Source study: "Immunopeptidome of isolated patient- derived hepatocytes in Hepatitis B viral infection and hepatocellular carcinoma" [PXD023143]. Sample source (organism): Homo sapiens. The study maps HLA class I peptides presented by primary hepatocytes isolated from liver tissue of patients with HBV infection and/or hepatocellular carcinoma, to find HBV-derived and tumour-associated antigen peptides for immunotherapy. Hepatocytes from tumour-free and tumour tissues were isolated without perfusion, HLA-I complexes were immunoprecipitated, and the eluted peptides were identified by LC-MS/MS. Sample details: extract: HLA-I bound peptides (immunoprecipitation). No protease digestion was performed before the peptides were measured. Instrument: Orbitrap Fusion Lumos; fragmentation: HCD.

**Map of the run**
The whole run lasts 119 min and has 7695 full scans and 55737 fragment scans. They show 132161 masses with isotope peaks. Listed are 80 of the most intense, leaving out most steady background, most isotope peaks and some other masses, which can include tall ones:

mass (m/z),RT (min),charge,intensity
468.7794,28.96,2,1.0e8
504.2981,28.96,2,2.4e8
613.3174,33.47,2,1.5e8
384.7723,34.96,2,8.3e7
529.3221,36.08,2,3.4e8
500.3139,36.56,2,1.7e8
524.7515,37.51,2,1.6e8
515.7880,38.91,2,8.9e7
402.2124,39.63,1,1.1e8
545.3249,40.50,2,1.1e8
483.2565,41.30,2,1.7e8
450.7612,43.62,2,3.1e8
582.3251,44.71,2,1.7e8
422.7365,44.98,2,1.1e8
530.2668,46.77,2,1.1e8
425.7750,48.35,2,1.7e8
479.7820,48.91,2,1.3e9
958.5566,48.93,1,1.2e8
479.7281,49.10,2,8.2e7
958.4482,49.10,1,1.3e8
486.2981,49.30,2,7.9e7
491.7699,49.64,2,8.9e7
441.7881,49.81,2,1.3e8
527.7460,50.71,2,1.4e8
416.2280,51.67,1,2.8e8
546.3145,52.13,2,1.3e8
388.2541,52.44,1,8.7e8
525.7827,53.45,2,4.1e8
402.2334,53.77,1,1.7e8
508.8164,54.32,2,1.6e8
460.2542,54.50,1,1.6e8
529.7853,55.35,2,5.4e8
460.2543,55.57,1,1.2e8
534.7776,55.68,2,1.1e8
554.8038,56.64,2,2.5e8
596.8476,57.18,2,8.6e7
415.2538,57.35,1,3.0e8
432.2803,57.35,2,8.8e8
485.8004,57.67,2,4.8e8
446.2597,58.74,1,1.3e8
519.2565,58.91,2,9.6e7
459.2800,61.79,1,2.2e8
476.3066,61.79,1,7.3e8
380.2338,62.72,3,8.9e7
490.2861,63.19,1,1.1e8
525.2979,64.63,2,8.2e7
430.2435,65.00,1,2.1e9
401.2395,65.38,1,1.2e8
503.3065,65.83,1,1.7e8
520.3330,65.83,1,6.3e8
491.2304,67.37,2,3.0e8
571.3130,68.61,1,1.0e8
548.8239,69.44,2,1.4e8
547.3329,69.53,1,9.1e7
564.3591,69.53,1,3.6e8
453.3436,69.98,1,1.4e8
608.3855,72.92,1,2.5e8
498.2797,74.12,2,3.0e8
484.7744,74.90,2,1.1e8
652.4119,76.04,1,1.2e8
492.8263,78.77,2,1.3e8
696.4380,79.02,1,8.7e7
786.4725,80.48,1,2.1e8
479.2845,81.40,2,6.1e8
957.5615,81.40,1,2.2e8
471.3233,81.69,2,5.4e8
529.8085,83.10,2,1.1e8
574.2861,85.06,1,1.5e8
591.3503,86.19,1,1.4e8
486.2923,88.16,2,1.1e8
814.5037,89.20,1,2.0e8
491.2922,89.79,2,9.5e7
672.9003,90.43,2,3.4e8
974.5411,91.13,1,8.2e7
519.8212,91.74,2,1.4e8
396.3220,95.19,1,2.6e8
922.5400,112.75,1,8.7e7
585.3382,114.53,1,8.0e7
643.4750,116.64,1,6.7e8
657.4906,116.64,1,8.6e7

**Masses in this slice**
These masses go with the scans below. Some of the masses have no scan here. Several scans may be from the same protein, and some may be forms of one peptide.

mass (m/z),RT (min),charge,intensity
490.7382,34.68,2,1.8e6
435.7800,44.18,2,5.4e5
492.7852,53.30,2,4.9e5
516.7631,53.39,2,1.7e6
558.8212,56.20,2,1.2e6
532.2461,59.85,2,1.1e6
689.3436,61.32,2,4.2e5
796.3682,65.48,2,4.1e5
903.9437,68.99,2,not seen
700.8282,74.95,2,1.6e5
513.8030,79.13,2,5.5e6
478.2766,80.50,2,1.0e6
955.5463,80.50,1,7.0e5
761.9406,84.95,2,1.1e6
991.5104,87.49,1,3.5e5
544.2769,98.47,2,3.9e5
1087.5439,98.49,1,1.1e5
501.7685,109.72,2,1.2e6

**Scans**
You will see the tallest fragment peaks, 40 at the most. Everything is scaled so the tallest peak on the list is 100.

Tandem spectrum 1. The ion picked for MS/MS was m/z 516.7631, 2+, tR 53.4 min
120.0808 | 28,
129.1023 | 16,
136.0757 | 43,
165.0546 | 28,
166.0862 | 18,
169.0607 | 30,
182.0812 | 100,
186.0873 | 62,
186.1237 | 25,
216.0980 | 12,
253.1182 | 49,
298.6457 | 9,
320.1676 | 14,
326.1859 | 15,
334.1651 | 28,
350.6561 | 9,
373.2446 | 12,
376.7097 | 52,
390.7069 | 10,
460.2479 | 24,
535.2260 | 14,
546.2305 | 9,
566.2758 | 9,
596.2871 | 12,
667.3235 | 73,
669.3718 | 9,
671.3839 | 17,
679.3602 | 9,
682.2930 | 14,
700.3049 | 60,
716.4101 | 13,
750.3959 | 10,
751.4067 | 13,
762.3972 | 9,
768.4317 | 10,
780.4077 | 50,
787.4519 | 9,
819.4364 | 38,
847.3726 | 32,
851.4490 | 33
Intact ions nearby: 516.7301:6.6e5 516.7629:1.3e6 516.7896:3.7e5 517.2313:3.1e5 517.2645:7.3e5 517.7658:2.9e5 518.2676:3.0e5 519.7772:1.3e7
Assignments: 136.0757 = Imm-Y, 182.0812 = y1, 253.1182 = y2, 298.6457 = b5++, 334.1651 = b6++, 390.7069 = b7++, 566.2758 = internal-PLHM(+15.99)A, 596.2871 = b5, 667.3235 = b6, 679.3602 = internal-PLHM(+15.99)AI, 716.4101 = b7-CH4SO, 762.3972 = b7-H2O, 780.4077 = b7, 851.4490 = b8
Best candidate: TPLHM(+15.99)AIAY - 0.99
Protein: Rabankyrin-5 (ANKFY1, Q9P2R3)

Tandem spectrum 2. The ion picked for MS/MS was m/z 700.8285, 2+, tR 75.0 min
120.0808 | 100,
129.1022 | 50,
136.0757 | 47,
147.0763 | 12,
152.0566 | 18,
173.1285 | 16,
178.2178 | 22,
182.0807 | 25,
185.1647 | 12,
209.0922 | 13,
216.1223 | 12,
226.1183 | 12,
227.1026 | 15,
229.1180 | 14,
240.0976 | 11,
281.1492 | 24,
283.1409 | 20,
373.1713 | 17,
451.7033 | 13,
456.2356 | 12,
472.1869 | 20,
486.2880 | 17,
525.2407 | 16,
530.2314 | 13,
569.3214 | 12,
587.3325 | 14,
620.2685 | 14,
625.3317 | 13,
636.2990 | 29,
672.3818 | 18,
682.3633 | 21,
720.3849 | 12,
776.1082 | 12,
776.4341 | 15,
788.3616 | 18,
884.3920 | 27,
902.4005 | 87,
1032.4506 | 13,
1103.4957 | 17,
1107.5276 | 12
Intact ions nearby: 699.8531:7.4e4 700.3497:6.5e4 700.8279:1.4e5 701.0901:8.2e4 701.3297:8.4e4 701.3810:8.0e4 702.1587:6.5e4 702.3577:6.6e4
Assignments: 120.0808 = Imm-F, 136.0757 = Imm-Y, 182.0807 = y1, 209.0922 = b2-NH3, 226.1183 = b2, 281.1492 = y2, 283.1409 = internal-PAN, 620.2685 = b6, 788.3616 = b8, 884.3920 = b9-H2O, 902.4005 = b9, 1032.4506 = b10-NH3
Best candidate: QPYSGSPANFAVY - 0.98
Protein: Serine hydroxymethyltransferase, cytosolic (SHMT1, P34896)

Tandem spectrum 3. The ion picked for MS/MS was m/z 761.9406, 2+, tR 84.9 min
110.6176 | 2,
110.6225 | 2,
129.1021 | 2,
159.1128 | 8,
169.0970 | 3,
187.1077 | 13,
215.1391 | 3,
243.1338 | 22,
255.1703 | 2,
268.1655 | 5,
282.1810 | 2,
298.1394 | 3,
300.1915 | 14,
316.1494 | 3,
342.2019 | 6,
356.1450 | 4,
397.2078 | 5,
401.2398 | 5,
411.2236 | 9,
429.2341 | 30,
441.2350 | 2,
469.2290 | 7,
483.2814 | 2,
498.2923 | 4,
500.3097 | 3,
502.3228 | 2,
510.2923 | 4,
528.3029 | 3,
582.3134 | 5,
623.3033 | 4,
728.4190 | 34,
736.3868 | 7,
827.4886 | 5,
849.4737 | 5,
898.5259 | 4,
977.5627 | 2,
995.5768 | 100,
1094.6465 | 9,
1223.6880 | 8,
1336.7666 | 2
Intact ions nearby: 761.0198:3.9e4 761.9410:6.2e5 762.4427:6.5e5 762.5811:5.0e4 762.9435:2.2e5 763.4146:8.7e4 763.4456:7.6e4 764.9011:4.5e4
Assignments: -
Best candidate: none found

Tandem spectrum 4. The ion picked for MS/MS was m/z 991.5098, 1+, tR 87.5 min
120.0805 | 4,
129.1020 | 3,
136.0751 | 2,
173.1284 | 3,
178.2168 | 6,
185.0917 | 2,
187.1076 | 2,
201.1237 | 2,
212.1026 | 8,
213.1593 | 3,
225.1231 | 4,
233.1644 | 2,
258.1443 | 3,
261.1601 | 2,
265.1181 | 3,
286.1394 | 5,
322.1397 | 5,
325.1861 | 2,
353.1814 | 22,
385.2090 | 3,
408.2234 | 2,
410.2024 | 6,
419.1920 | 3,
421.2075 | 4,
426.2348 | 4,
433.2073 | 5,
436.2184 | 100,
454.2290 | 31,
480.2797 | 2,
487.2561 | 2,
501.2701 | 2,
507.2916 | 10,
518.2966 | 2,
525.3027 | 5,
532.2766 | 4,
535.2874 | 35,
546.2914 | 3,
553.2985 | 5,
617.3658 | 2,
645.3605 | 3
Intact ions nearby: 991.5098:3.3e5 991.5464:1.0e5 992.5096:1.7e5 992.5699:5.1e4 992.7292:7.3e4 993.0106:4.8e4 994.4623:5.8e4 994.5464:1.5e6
Assignments: 136.0751 = Imm-Y, 173.1284 = internal-TV-CO, 201.1237 = internal-TV, 225.1231 = b2, 258.1443 = internal-VGT, 265.1181 = y2-H2O, 322.1397 = y3-H2O, 325.1861 = a3, 353.1814 = b3, 421.2075 = y4-H2O, 426.2348 = a4, 436.2184 = b4-H2O, 454.2290 = b4, 525.3027 = a5, 535.2874 = b5-H2O, 553.2985 = b5
Best candidate: (-17.03)-QLQTVVGTY - 0.99
Protein: Caprin-1 (CAPRIN1, Q14444)

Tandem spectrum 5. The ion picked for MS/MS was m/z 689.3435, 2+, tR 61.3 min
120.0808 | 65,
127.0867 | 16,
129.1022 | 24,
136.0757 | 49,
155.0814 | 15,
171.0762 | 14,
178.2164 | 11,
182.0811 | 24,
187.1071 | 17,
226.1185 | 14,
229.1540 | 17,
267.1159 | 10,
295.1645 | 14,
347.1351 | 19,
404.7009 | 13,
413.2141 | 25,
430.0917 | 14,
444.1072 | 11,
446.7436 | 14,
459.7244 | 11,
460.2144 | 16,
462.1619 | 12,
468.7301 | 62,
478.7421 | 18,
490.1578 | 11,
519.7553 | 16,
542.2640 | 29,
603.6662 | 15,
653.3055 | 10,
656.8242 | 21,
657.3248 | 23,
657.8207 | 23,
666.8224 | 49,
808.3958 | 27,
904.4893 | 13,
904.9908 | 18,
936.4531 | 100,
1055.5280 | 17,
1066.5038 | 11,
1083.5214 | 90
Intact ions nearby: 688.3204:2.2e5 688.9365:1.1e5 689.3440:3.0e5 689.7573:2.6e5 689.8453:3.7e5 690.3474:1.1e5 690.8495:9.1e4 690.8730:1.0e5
Assignments: 120.0808 = Imm-F, 136.0757 = Imm-Y, 182.0811 = y1, 295.1645 = y2, 404.7009 = b8++, 459.7244 = b9-H2O++, 460.2144 = b9-NH3++, 468.7301 = b9++, 542.2640 = b10++, 808.3958 = b8, 936.4531 = b9, 1055.5280 = a10, 1066.5038 = b10-NH3, 1083.5214 = b10
Best candidate: SPIHSTGQQFIY - 0.90
Protein: DDB1- and CUL4-associated factor 11 (DCAF11, Q8TEB1)

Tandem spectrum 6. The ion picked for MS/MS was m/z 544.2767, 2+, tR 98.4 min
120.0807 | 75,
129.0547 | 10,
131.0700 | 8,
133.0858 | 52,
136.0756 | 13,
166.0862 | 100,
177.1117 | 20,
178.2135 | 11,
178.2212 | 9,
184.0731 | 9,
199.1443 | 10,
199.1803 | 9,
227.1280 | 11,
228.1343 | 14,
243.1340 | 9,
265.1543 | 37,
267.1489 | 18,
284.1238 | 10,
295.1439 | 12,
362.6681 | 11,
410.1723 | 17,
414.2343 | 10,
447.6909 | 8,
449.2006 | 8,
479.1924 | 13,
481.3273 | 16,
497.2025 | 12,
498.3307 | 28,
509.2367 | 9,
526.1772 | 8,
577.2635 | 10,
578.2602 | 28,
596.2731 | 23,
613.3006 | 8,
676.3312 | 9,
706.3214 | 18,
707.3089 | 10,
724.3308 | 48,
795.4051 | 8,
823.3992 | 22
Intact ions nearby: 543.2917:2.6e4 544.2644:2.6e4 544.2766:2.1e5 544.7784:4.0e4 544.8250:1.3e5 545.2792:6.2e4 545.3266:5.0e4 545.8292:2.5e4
Assignments: 120.0807 = Imm-F, 166.0862 = y1, 199.1443 = internal-VV, 228.1343 = internal-VQ, 265.1543 = y2, 267.1489 = a2, 295.1439 = b2, 410.1723 = b3, 414.2343 = internal-SVQV, 449.2006 = internal-FDSV, 479.1924 = b4-H2O, 497.2025 = b4, 578.2602 = b5-H2O, 596.2731 = b5, 706.3214 = b6-H2O, 707.3089 = b6-NH3, 724.3308 = b6, 795.4051 = a7, 823.3992 = b7
Best candidate: FFDSVQVVF - 0.99
Protein: Signal peptide peptidase-like 3 (SPPL3, Q8TCT6)

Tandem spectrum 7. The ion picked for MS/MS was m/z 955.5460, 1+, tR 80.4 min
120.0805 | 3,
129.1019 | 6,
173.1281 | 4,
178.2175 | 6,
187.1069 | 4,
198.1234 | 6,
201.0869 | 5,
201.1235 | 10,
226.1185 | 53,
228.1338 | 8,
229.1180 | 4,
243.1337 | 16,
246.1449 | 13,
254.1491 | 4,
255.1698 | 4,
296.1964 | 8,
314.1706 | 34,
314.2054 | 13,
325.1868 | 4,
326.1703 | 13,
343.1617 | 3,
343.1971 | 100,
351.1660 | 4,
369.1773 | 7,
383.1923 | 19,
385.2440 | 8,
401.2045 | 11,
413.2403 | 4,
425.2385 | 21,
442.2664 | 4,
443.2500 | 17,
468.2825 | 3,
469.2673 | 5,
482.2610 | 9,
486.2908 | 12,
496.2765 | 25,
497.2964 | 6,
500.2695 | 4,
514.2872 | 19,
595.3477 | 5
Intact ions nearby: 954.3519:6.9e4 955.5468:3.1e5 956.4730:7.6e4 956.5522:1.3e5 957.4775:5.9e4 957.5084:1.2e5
Assignments: 173.1281 = a2, 198.1234 = internal-PQ-CO, 201.0869 = internal-EA, 201.1235 = b2, 226.1185 = internal-PQ, 228.1338 = y2-H2O, 243.1337 = internal-LE, 246.1449 = y2, 314.1706 = internal-LEA, 314.2054 = b3, 325.1868 = y3-H2O, 343.1971 = y3, 413.2403 = internal-LEAV, 425.2385 = b4-H2O, 442.2664 = y4, 443.2500 = b4, 486.2908 = a5, 496.2765 = b5-H2O, 514.2872 = b5, 595.3477 = b6-H2O
Best candidate: SILEAVPQV - 0.99
Protein: GMP reductase 1 (GMPR, P36959)

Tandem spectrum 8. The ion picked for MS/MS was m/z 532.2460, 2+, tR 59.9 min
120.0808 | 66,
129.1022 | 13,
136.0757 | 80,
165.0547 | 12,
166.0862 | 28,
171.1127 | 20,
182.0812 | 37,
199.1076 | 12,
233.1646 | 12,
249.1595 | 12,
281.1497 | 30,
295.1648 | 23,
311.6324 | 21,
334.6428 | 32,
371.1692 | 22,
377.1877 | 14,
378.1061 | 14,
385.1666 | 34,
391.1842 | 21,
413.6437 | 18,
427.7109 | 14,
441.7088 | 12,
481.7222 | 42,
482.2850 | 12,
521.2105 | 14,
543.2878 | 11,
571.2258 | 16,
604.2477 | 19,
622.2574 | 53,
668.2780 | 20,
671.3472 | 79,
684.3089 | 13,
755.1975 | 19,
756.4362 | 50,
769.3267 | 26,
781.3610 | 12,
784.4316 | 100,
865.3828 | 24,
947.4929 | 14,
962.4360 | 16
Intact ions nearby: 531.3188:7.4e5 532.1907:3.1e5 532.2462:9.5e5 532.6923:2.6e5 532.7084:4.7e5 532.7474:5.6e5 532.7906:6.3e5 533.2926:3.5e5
Assignments: 120.0808 = Imm-F, 136.0757 = Imm-Y, 171.1127 = a2, 182.0812 = y1, 199.1076 = b2, 295.1648 = y2, 311.6324 = b6++, 385.1666 = b7++, 441.7088 = b8++, 481.7222 = y8++, 521.2105 = internal-PDGNH, 604.2477 = b6-H2O, 622.2574 = b6, 668.2780 = internal-PDGNHF, 769.3267 = b7, 865.3828 = y7, 962.4360 = y8
Best candidate: TPDGNHFLY - 0.99
Protein: DDB1- and CUL4-associated factor 11 (DCAF11, Q8TEB1)
Probably co-isolated: RLSDAQIYV [z=2] - 281.1497 = y2, 543.2878 = b5, 671.3472 = b6, 784.4316 = b7, 947.4929 = b8

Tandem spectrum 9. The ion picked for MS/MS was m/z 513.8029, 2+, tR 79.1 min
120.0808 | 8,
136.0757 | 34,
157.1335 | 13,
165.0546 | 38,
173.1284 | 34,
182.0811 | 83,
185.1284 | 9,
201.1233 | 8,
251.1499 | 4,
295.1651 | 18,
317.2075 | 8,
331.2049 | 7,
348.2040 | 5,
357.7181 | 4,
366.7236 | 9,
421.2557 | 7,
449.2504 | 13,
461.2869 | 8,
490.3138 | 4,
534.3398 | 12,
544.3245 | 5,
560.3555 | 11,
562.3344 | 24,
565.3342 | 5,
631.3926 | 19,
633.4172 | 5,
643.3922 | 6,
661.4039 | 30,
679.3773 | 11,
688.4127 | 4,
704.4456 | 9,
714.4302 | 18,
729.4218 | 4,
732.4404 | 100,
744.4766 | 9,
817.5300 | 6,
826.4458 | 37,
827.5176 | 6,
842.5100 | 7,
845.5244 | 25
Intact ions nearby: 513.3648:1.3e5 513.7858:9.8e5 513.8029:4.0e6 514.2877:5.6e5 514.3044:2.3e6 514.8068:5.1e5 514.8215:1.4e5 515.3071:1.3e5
Assignments: 136.0757 = Imm-Y, 157.1335 = internal-AL-CO, 182.0811 = y1, 185.1284 = internal-AL, 251.1499 = internal-LH, 295.1651 = y2, 331.2049 = b6++, 348.2040 = internal-PLH, 357.7181 = b7-H2O++, 366.7236 = b7++, 421.2557 = a4, 449.2504 = b4, 461.2869 = internal-PLHL, 534.3398 = a5, 544.3245 = b5-H2O, 560.3555 = internal-PLHLV, 562.3344 = b5, 631.3926 = internal-PLHLVA, 643.3922 = b6-H2O, 661.4039 = b6, 704.4456 = a7, 714.4302 = b7-H2O, 732.4404 = b7, 817.5300 = a8, 827.5176 = b8-H2O, 845.5244 = b8
Best candidate: TPLHLVALY - 0.99
Protein: Rabankyrin-5 (ANKFY1, Q9P2R3)

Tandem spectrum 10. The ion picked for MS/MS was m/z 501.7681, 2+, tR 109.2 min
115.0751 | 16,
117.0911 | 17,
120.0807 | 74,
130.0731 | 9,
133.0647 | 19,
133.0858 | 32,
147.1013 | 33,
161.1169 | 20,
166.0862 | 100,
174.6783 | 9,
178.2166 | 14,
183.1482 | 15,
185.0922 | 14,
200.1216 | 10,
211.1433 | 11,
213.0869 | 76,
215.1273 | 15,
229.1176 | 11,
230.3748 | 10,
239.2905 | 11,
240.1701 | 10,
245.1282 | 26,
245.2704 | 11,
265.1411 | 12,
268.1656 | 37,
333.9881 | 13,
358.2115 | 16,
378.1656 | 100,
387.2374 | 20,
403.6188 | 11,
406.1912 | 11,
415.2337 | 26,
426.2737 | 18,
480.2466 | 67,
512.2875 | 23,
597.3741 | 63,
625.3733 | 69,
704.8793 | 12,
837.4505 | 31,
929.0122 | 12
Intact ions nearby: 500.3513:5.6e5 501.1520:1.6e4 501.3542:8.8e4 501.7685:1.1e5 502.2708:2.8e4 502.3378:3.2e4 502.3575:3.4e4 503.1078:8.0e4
Assignments: 120.0807 = Imm-F, 166.0862 = y1, 245.1282 = b2, 268.1656 = internal-LPG, 358.2115 = b3, 378.1656 = y3, 480.2466 = internal-PGLPD, 512.2875 = b5, 597.3741 = a6, 625.3733 = b6, 837.4505 = b8
Best candidate: FPLPGLPDF - 0.99
Protein: Serine hydroxymethyltransferase, cytosolic (SHMT1, P34896)

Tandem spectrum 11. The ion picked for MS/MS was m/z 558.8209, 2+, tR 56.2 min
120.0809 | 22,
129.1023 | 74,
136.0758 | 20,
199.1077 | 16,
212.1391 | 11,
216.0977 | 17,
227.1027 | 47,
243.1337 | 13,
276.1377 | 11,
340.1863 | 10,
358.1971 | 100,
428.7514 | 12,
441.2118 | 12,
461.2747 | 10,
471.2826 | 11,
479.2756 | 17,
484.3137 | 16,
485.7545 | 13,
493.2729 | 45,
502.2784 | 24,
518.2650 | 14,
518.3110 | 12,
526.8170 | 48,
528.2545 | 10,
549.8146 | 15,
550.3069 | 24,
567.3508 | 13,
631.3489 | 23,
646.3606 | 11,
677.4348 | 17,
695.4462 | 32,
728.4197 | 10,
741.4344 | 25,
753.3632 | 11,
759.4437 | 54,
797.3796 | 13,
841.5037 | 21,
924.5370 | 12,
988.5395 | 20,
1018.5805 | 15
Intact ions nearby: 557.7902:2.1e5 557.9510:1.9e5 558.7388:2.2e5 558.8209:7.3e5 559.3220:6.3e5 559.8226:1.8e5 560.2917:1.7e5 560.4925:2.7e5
Assignments: 199.1077 = internal-PE-CO, 212.1391 = b2-CH4SO, 227.1027 = internal-PE, 243.1337 = y2-H2O, 276.1377 = b2, 340.1863 = y3-H2O, 358.1971 = y3, 428.7514 = b7++, 471.2826 = y4, 484.3137 = internal-LEKL, 493.2729 = b8++, 518.2650 = b4, 549.8146 = p-H2O++, 550.3069 = p-NH3++, 646.3606 = b5, 695.4462 = b6-CH4SO, 728.4197 = y6, 741.4344 = b6-H2O, 759.4437 = b6, 841.5037 = y7, 924.5370 = y8-CH4SO, 988.5395 = y8
Best candidate: KM(+15.99)LEKLPEL - 0.99
Protein: ATP-binding cassette sub-family F member 3 (ABCF3, Q9NUQ8)

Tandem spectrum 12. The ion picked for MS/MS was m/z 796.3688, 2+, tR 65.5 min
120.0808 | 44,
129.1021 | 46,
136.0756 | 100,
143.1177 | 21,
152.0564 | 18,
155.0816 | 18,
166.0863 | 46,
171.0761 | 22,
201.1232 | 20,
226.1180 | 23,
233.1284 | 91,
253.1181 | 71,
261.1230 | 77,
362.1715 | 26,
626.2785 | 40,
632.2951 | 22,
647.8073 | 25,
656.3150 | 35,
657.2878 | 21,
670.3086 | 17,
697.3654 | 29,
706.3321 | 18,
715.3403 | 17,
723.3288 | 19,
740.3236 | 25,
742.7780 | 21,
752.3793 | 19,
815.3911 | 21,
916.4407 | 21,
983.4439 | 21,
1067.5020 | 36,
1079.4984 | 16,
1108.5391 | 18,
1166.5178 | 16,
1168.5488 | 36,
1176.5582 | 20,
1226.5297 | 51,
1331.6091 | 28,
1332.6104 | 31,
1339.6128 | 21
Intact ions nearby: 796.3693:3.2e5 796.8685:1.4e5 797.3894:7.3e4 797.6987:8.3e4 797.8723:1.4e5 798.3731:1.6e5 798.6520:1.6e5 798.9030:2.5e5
Assignments: 120.0808 = Imm-F, 136.0756 = Imm-Y, 166.0863 = y1, 201.1232 = internal-LS, 233.1284 = a2, 253.1181 = y2, 261.1230 = b2, 362.1715 = internal-PYT, 670.3086 = b11++, 740.3236 = b6, 983.4439 = b8, 1067.5020 = y9, 1168.5488 = y10, 1226.5297 = b10, 1331.6091 = y11, 1332.6104 = y11 isotope, 1339.6128 = b11
Best candidate: YPYTSQKDNELSF - 0.99
Protein: ABI gene family member 3 (ABI3, Q9P2A4)

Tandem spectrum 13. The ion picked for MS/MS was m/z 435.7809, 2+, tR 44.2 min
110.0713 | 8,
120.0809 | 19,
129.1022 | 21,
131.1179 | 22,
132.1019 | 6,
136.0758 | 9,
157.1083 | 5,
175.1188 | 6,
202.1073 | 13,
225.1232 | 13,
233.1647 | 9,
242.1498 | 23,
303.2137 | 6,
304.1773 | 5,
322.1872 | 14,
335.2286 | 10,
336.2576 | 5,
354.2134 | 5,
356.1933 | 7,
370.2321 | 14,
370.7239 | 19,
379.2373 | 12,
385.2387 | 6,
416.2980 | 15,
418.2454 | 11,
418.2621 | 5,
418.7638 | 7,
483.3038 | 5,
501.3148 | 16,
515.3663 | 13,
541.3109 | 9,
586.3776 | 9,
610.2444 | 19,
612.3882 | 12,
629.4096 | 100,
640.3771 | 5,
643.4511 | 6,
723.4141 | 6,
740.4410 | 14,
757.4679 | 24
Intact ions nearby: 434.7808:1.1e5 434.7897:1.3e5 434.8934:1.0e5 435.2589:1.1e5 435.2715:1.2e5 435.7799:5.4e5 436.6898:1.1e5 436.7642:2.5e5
Assignments: -
Best candidate: unidentified

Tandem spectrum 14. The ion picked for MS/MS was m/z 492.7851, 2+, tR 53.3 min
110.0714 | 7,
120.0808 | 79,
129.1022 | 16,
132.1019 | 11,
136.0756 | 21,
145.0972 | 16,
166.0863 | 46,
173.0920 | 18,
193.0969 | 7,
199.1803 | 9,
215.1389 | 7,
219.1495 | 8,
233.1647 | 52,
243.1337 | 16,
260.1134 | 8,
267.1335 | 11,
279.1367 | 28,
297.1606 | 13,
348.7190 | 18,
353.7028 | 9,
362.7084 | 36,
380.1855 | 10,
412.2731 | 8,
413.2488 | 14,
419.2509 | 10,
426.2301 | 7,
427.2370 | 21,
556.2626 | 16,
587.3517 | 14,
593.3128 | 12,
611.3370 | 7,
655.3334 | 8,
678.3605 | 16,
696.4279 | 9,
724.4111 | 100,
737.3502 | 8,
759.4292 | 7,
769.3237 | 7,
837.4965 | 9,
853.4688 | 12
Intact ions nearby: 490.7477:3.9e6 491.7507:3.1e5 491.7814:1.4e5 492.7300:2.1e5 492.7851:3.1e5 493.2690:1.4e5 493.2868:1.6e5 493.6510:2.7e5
Assignments: 110.0714 = Imm-H, 120.0808 = Imm-F, 132.1019 = y1, 233.1647 = a2, 243.1337 = y2-H2O, 353.7028 = y6-H2O++, 362.7084 = y6++, 419.2509 = y7++, 427.2370 = b7++, 587.3517 = y5, 611.3370 = b5, 837.4965 = y7, 853.4688 = b7
Best candidate: FIHRGIEL - 0.98
Protein: Serine hydroxymethyltransferase, cytosolic (SHMT1, P34896)

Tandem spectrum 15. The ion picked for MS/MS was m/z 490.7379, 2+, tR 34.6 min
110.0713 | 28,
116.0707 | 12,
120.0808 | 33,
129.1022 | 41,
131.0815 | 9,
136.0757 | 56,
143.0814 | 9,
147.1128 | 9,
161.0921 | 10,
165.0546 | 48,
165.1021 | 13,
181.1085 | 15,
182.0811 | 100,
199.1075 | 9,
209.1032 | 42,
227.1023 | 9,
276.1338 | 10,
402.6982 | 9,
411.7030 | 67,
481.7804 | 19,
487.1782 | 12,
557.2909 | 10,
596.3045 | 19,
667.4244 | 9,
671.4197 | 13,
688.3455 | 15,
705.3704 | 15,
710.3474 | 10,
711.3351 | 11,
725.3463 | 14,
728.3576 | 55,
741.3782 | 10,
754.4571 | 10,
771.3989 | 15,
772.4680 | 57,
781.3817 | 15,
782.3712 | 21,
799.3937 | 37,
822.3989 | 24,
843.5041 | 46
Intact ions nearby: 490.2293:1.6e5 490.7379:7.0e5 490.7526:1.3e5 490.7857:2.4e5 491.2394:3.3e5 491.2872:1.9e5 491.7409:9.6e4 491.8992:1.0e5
Assignments: 136.0757 = Imm-Y, 182.0811 = y1, 557.2909 = b5, 710.3474 = b7-H2O, 711.3351 = b7-NH3, 728.3576 = b7, 771.3989 = a8, 781.3817 = b8-H2O, 782.3712 = b8-NH3, 799.3937 = b8
Best candidate: KIADENGAY - 0.90
Protein: Serine hydroxymethyltransferase, cytosolic (SHMT1, P34896)

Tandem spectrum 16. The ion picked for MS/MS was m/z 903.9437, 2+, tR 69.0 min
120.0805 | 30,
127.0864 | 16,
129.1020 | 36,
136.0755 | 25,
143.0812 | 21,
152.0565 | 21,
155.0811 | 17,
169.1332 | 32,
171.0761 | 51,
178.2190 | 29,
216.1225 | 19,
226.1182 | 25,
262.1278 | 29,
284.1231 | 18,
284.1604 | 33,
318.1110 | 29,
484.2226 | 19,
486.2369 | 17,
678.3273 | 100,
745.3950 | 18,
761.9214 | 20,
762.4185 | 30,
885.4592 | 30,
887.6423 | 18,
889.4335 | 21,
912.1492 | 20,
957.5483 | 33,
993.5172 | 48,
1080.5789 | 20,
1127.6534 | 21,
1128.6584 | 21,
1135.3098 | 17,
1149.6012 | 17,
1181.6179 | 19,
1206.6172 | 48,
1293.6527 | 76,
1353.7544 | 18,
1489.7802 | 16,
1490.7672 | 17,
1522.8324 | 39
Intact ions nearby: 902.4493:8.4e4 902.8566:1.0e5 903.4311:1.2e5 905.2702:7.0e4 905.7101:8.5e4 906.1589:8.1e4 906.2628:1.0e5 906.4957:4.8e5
Assignments: 120.0805 = Imm-F, 284.1231 = internal-DAP, 284.1604 = internal-PVS, 318.1110 = b3, 745.3950 = y16++, 993.5172 = y10, 1149.6012 = y12, 1206.6172 = y13, 1293.6527 = y14, 1489.7802 = y16
Best candidate: MDAPVSGGVGAARSGNLTF - 0.90
Protein: 3-hydroxyisobutyrate dehydrogenase, mitochondrial (HIBADH, P31937)

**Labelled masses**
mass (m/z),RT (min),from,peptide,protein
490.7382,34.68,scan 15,KIADENGAY,SHMT1
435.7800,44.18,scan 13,unassigned,-
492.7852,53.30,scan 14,FIHRGIEL,SHMT1
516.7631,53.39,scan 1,TPLHM(+15.99)AIAY,ANKFY1
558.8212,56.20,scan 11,KM(+15.99)LEKLPEL,ABCF3
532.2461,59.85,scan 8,TPDGNHFLY,DCAF11
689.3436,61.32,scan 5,SPIHSTGQQFIY,DCAF11
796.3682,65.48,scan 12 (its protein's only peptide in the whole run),YPYTSQKDNELSF,ABI3 (rests on one peptide)
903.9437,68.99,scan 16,MDAPVSGGVGAARSGNLTF,HIBADH
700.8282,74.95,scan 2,QPYSGSPANFAVY,SHMT1
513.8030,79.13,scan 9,TPLHLVALY,ANKFY1
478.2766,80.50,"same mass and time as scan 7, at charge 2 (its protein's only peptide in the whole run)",SILEAVPQV,GMPR (rests on one peptide)
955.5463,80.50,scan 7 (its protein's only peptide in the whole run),SILEAVPQV,GMPR (rests on one peptide)
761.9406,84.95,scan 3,unassigned,-
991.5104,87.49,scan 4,(-17.03)-QLQTVVGTY,CAPRIN1
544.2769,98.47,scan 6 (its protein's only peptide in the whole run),FFDSVQVVF,SPPL3 (rests on one peptide)
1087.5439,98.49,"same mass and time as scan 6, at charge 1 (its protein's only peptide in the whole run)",FFDSVQVVF,SPPL3 (rests on one peptide)
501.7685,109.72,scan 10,FPLPGLPDF,SHMT1

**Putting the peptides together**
- Scans 1 and 9: 2 peptides of Rabankyrin-5 (ANKFY1, Q9P2R3). These scans cover residues 325-333 and 545-553 of its 1169 residues.
- Scans 2, 10, 14 and 15: 4 peptides of Serine hydroxymethyltransferase, cytosolic (SHMT1, P34896). These scans cover residues 116-128, 216-224, 424-431 and 475-483 of its 483 residues.
- Scans 5 and 8: 2 peptides of DDB1- and CUL4-associated factor 11 (DCAF11, Q8TEB1). These scans cover residues 227-235 and 446-457 of its 546 residues.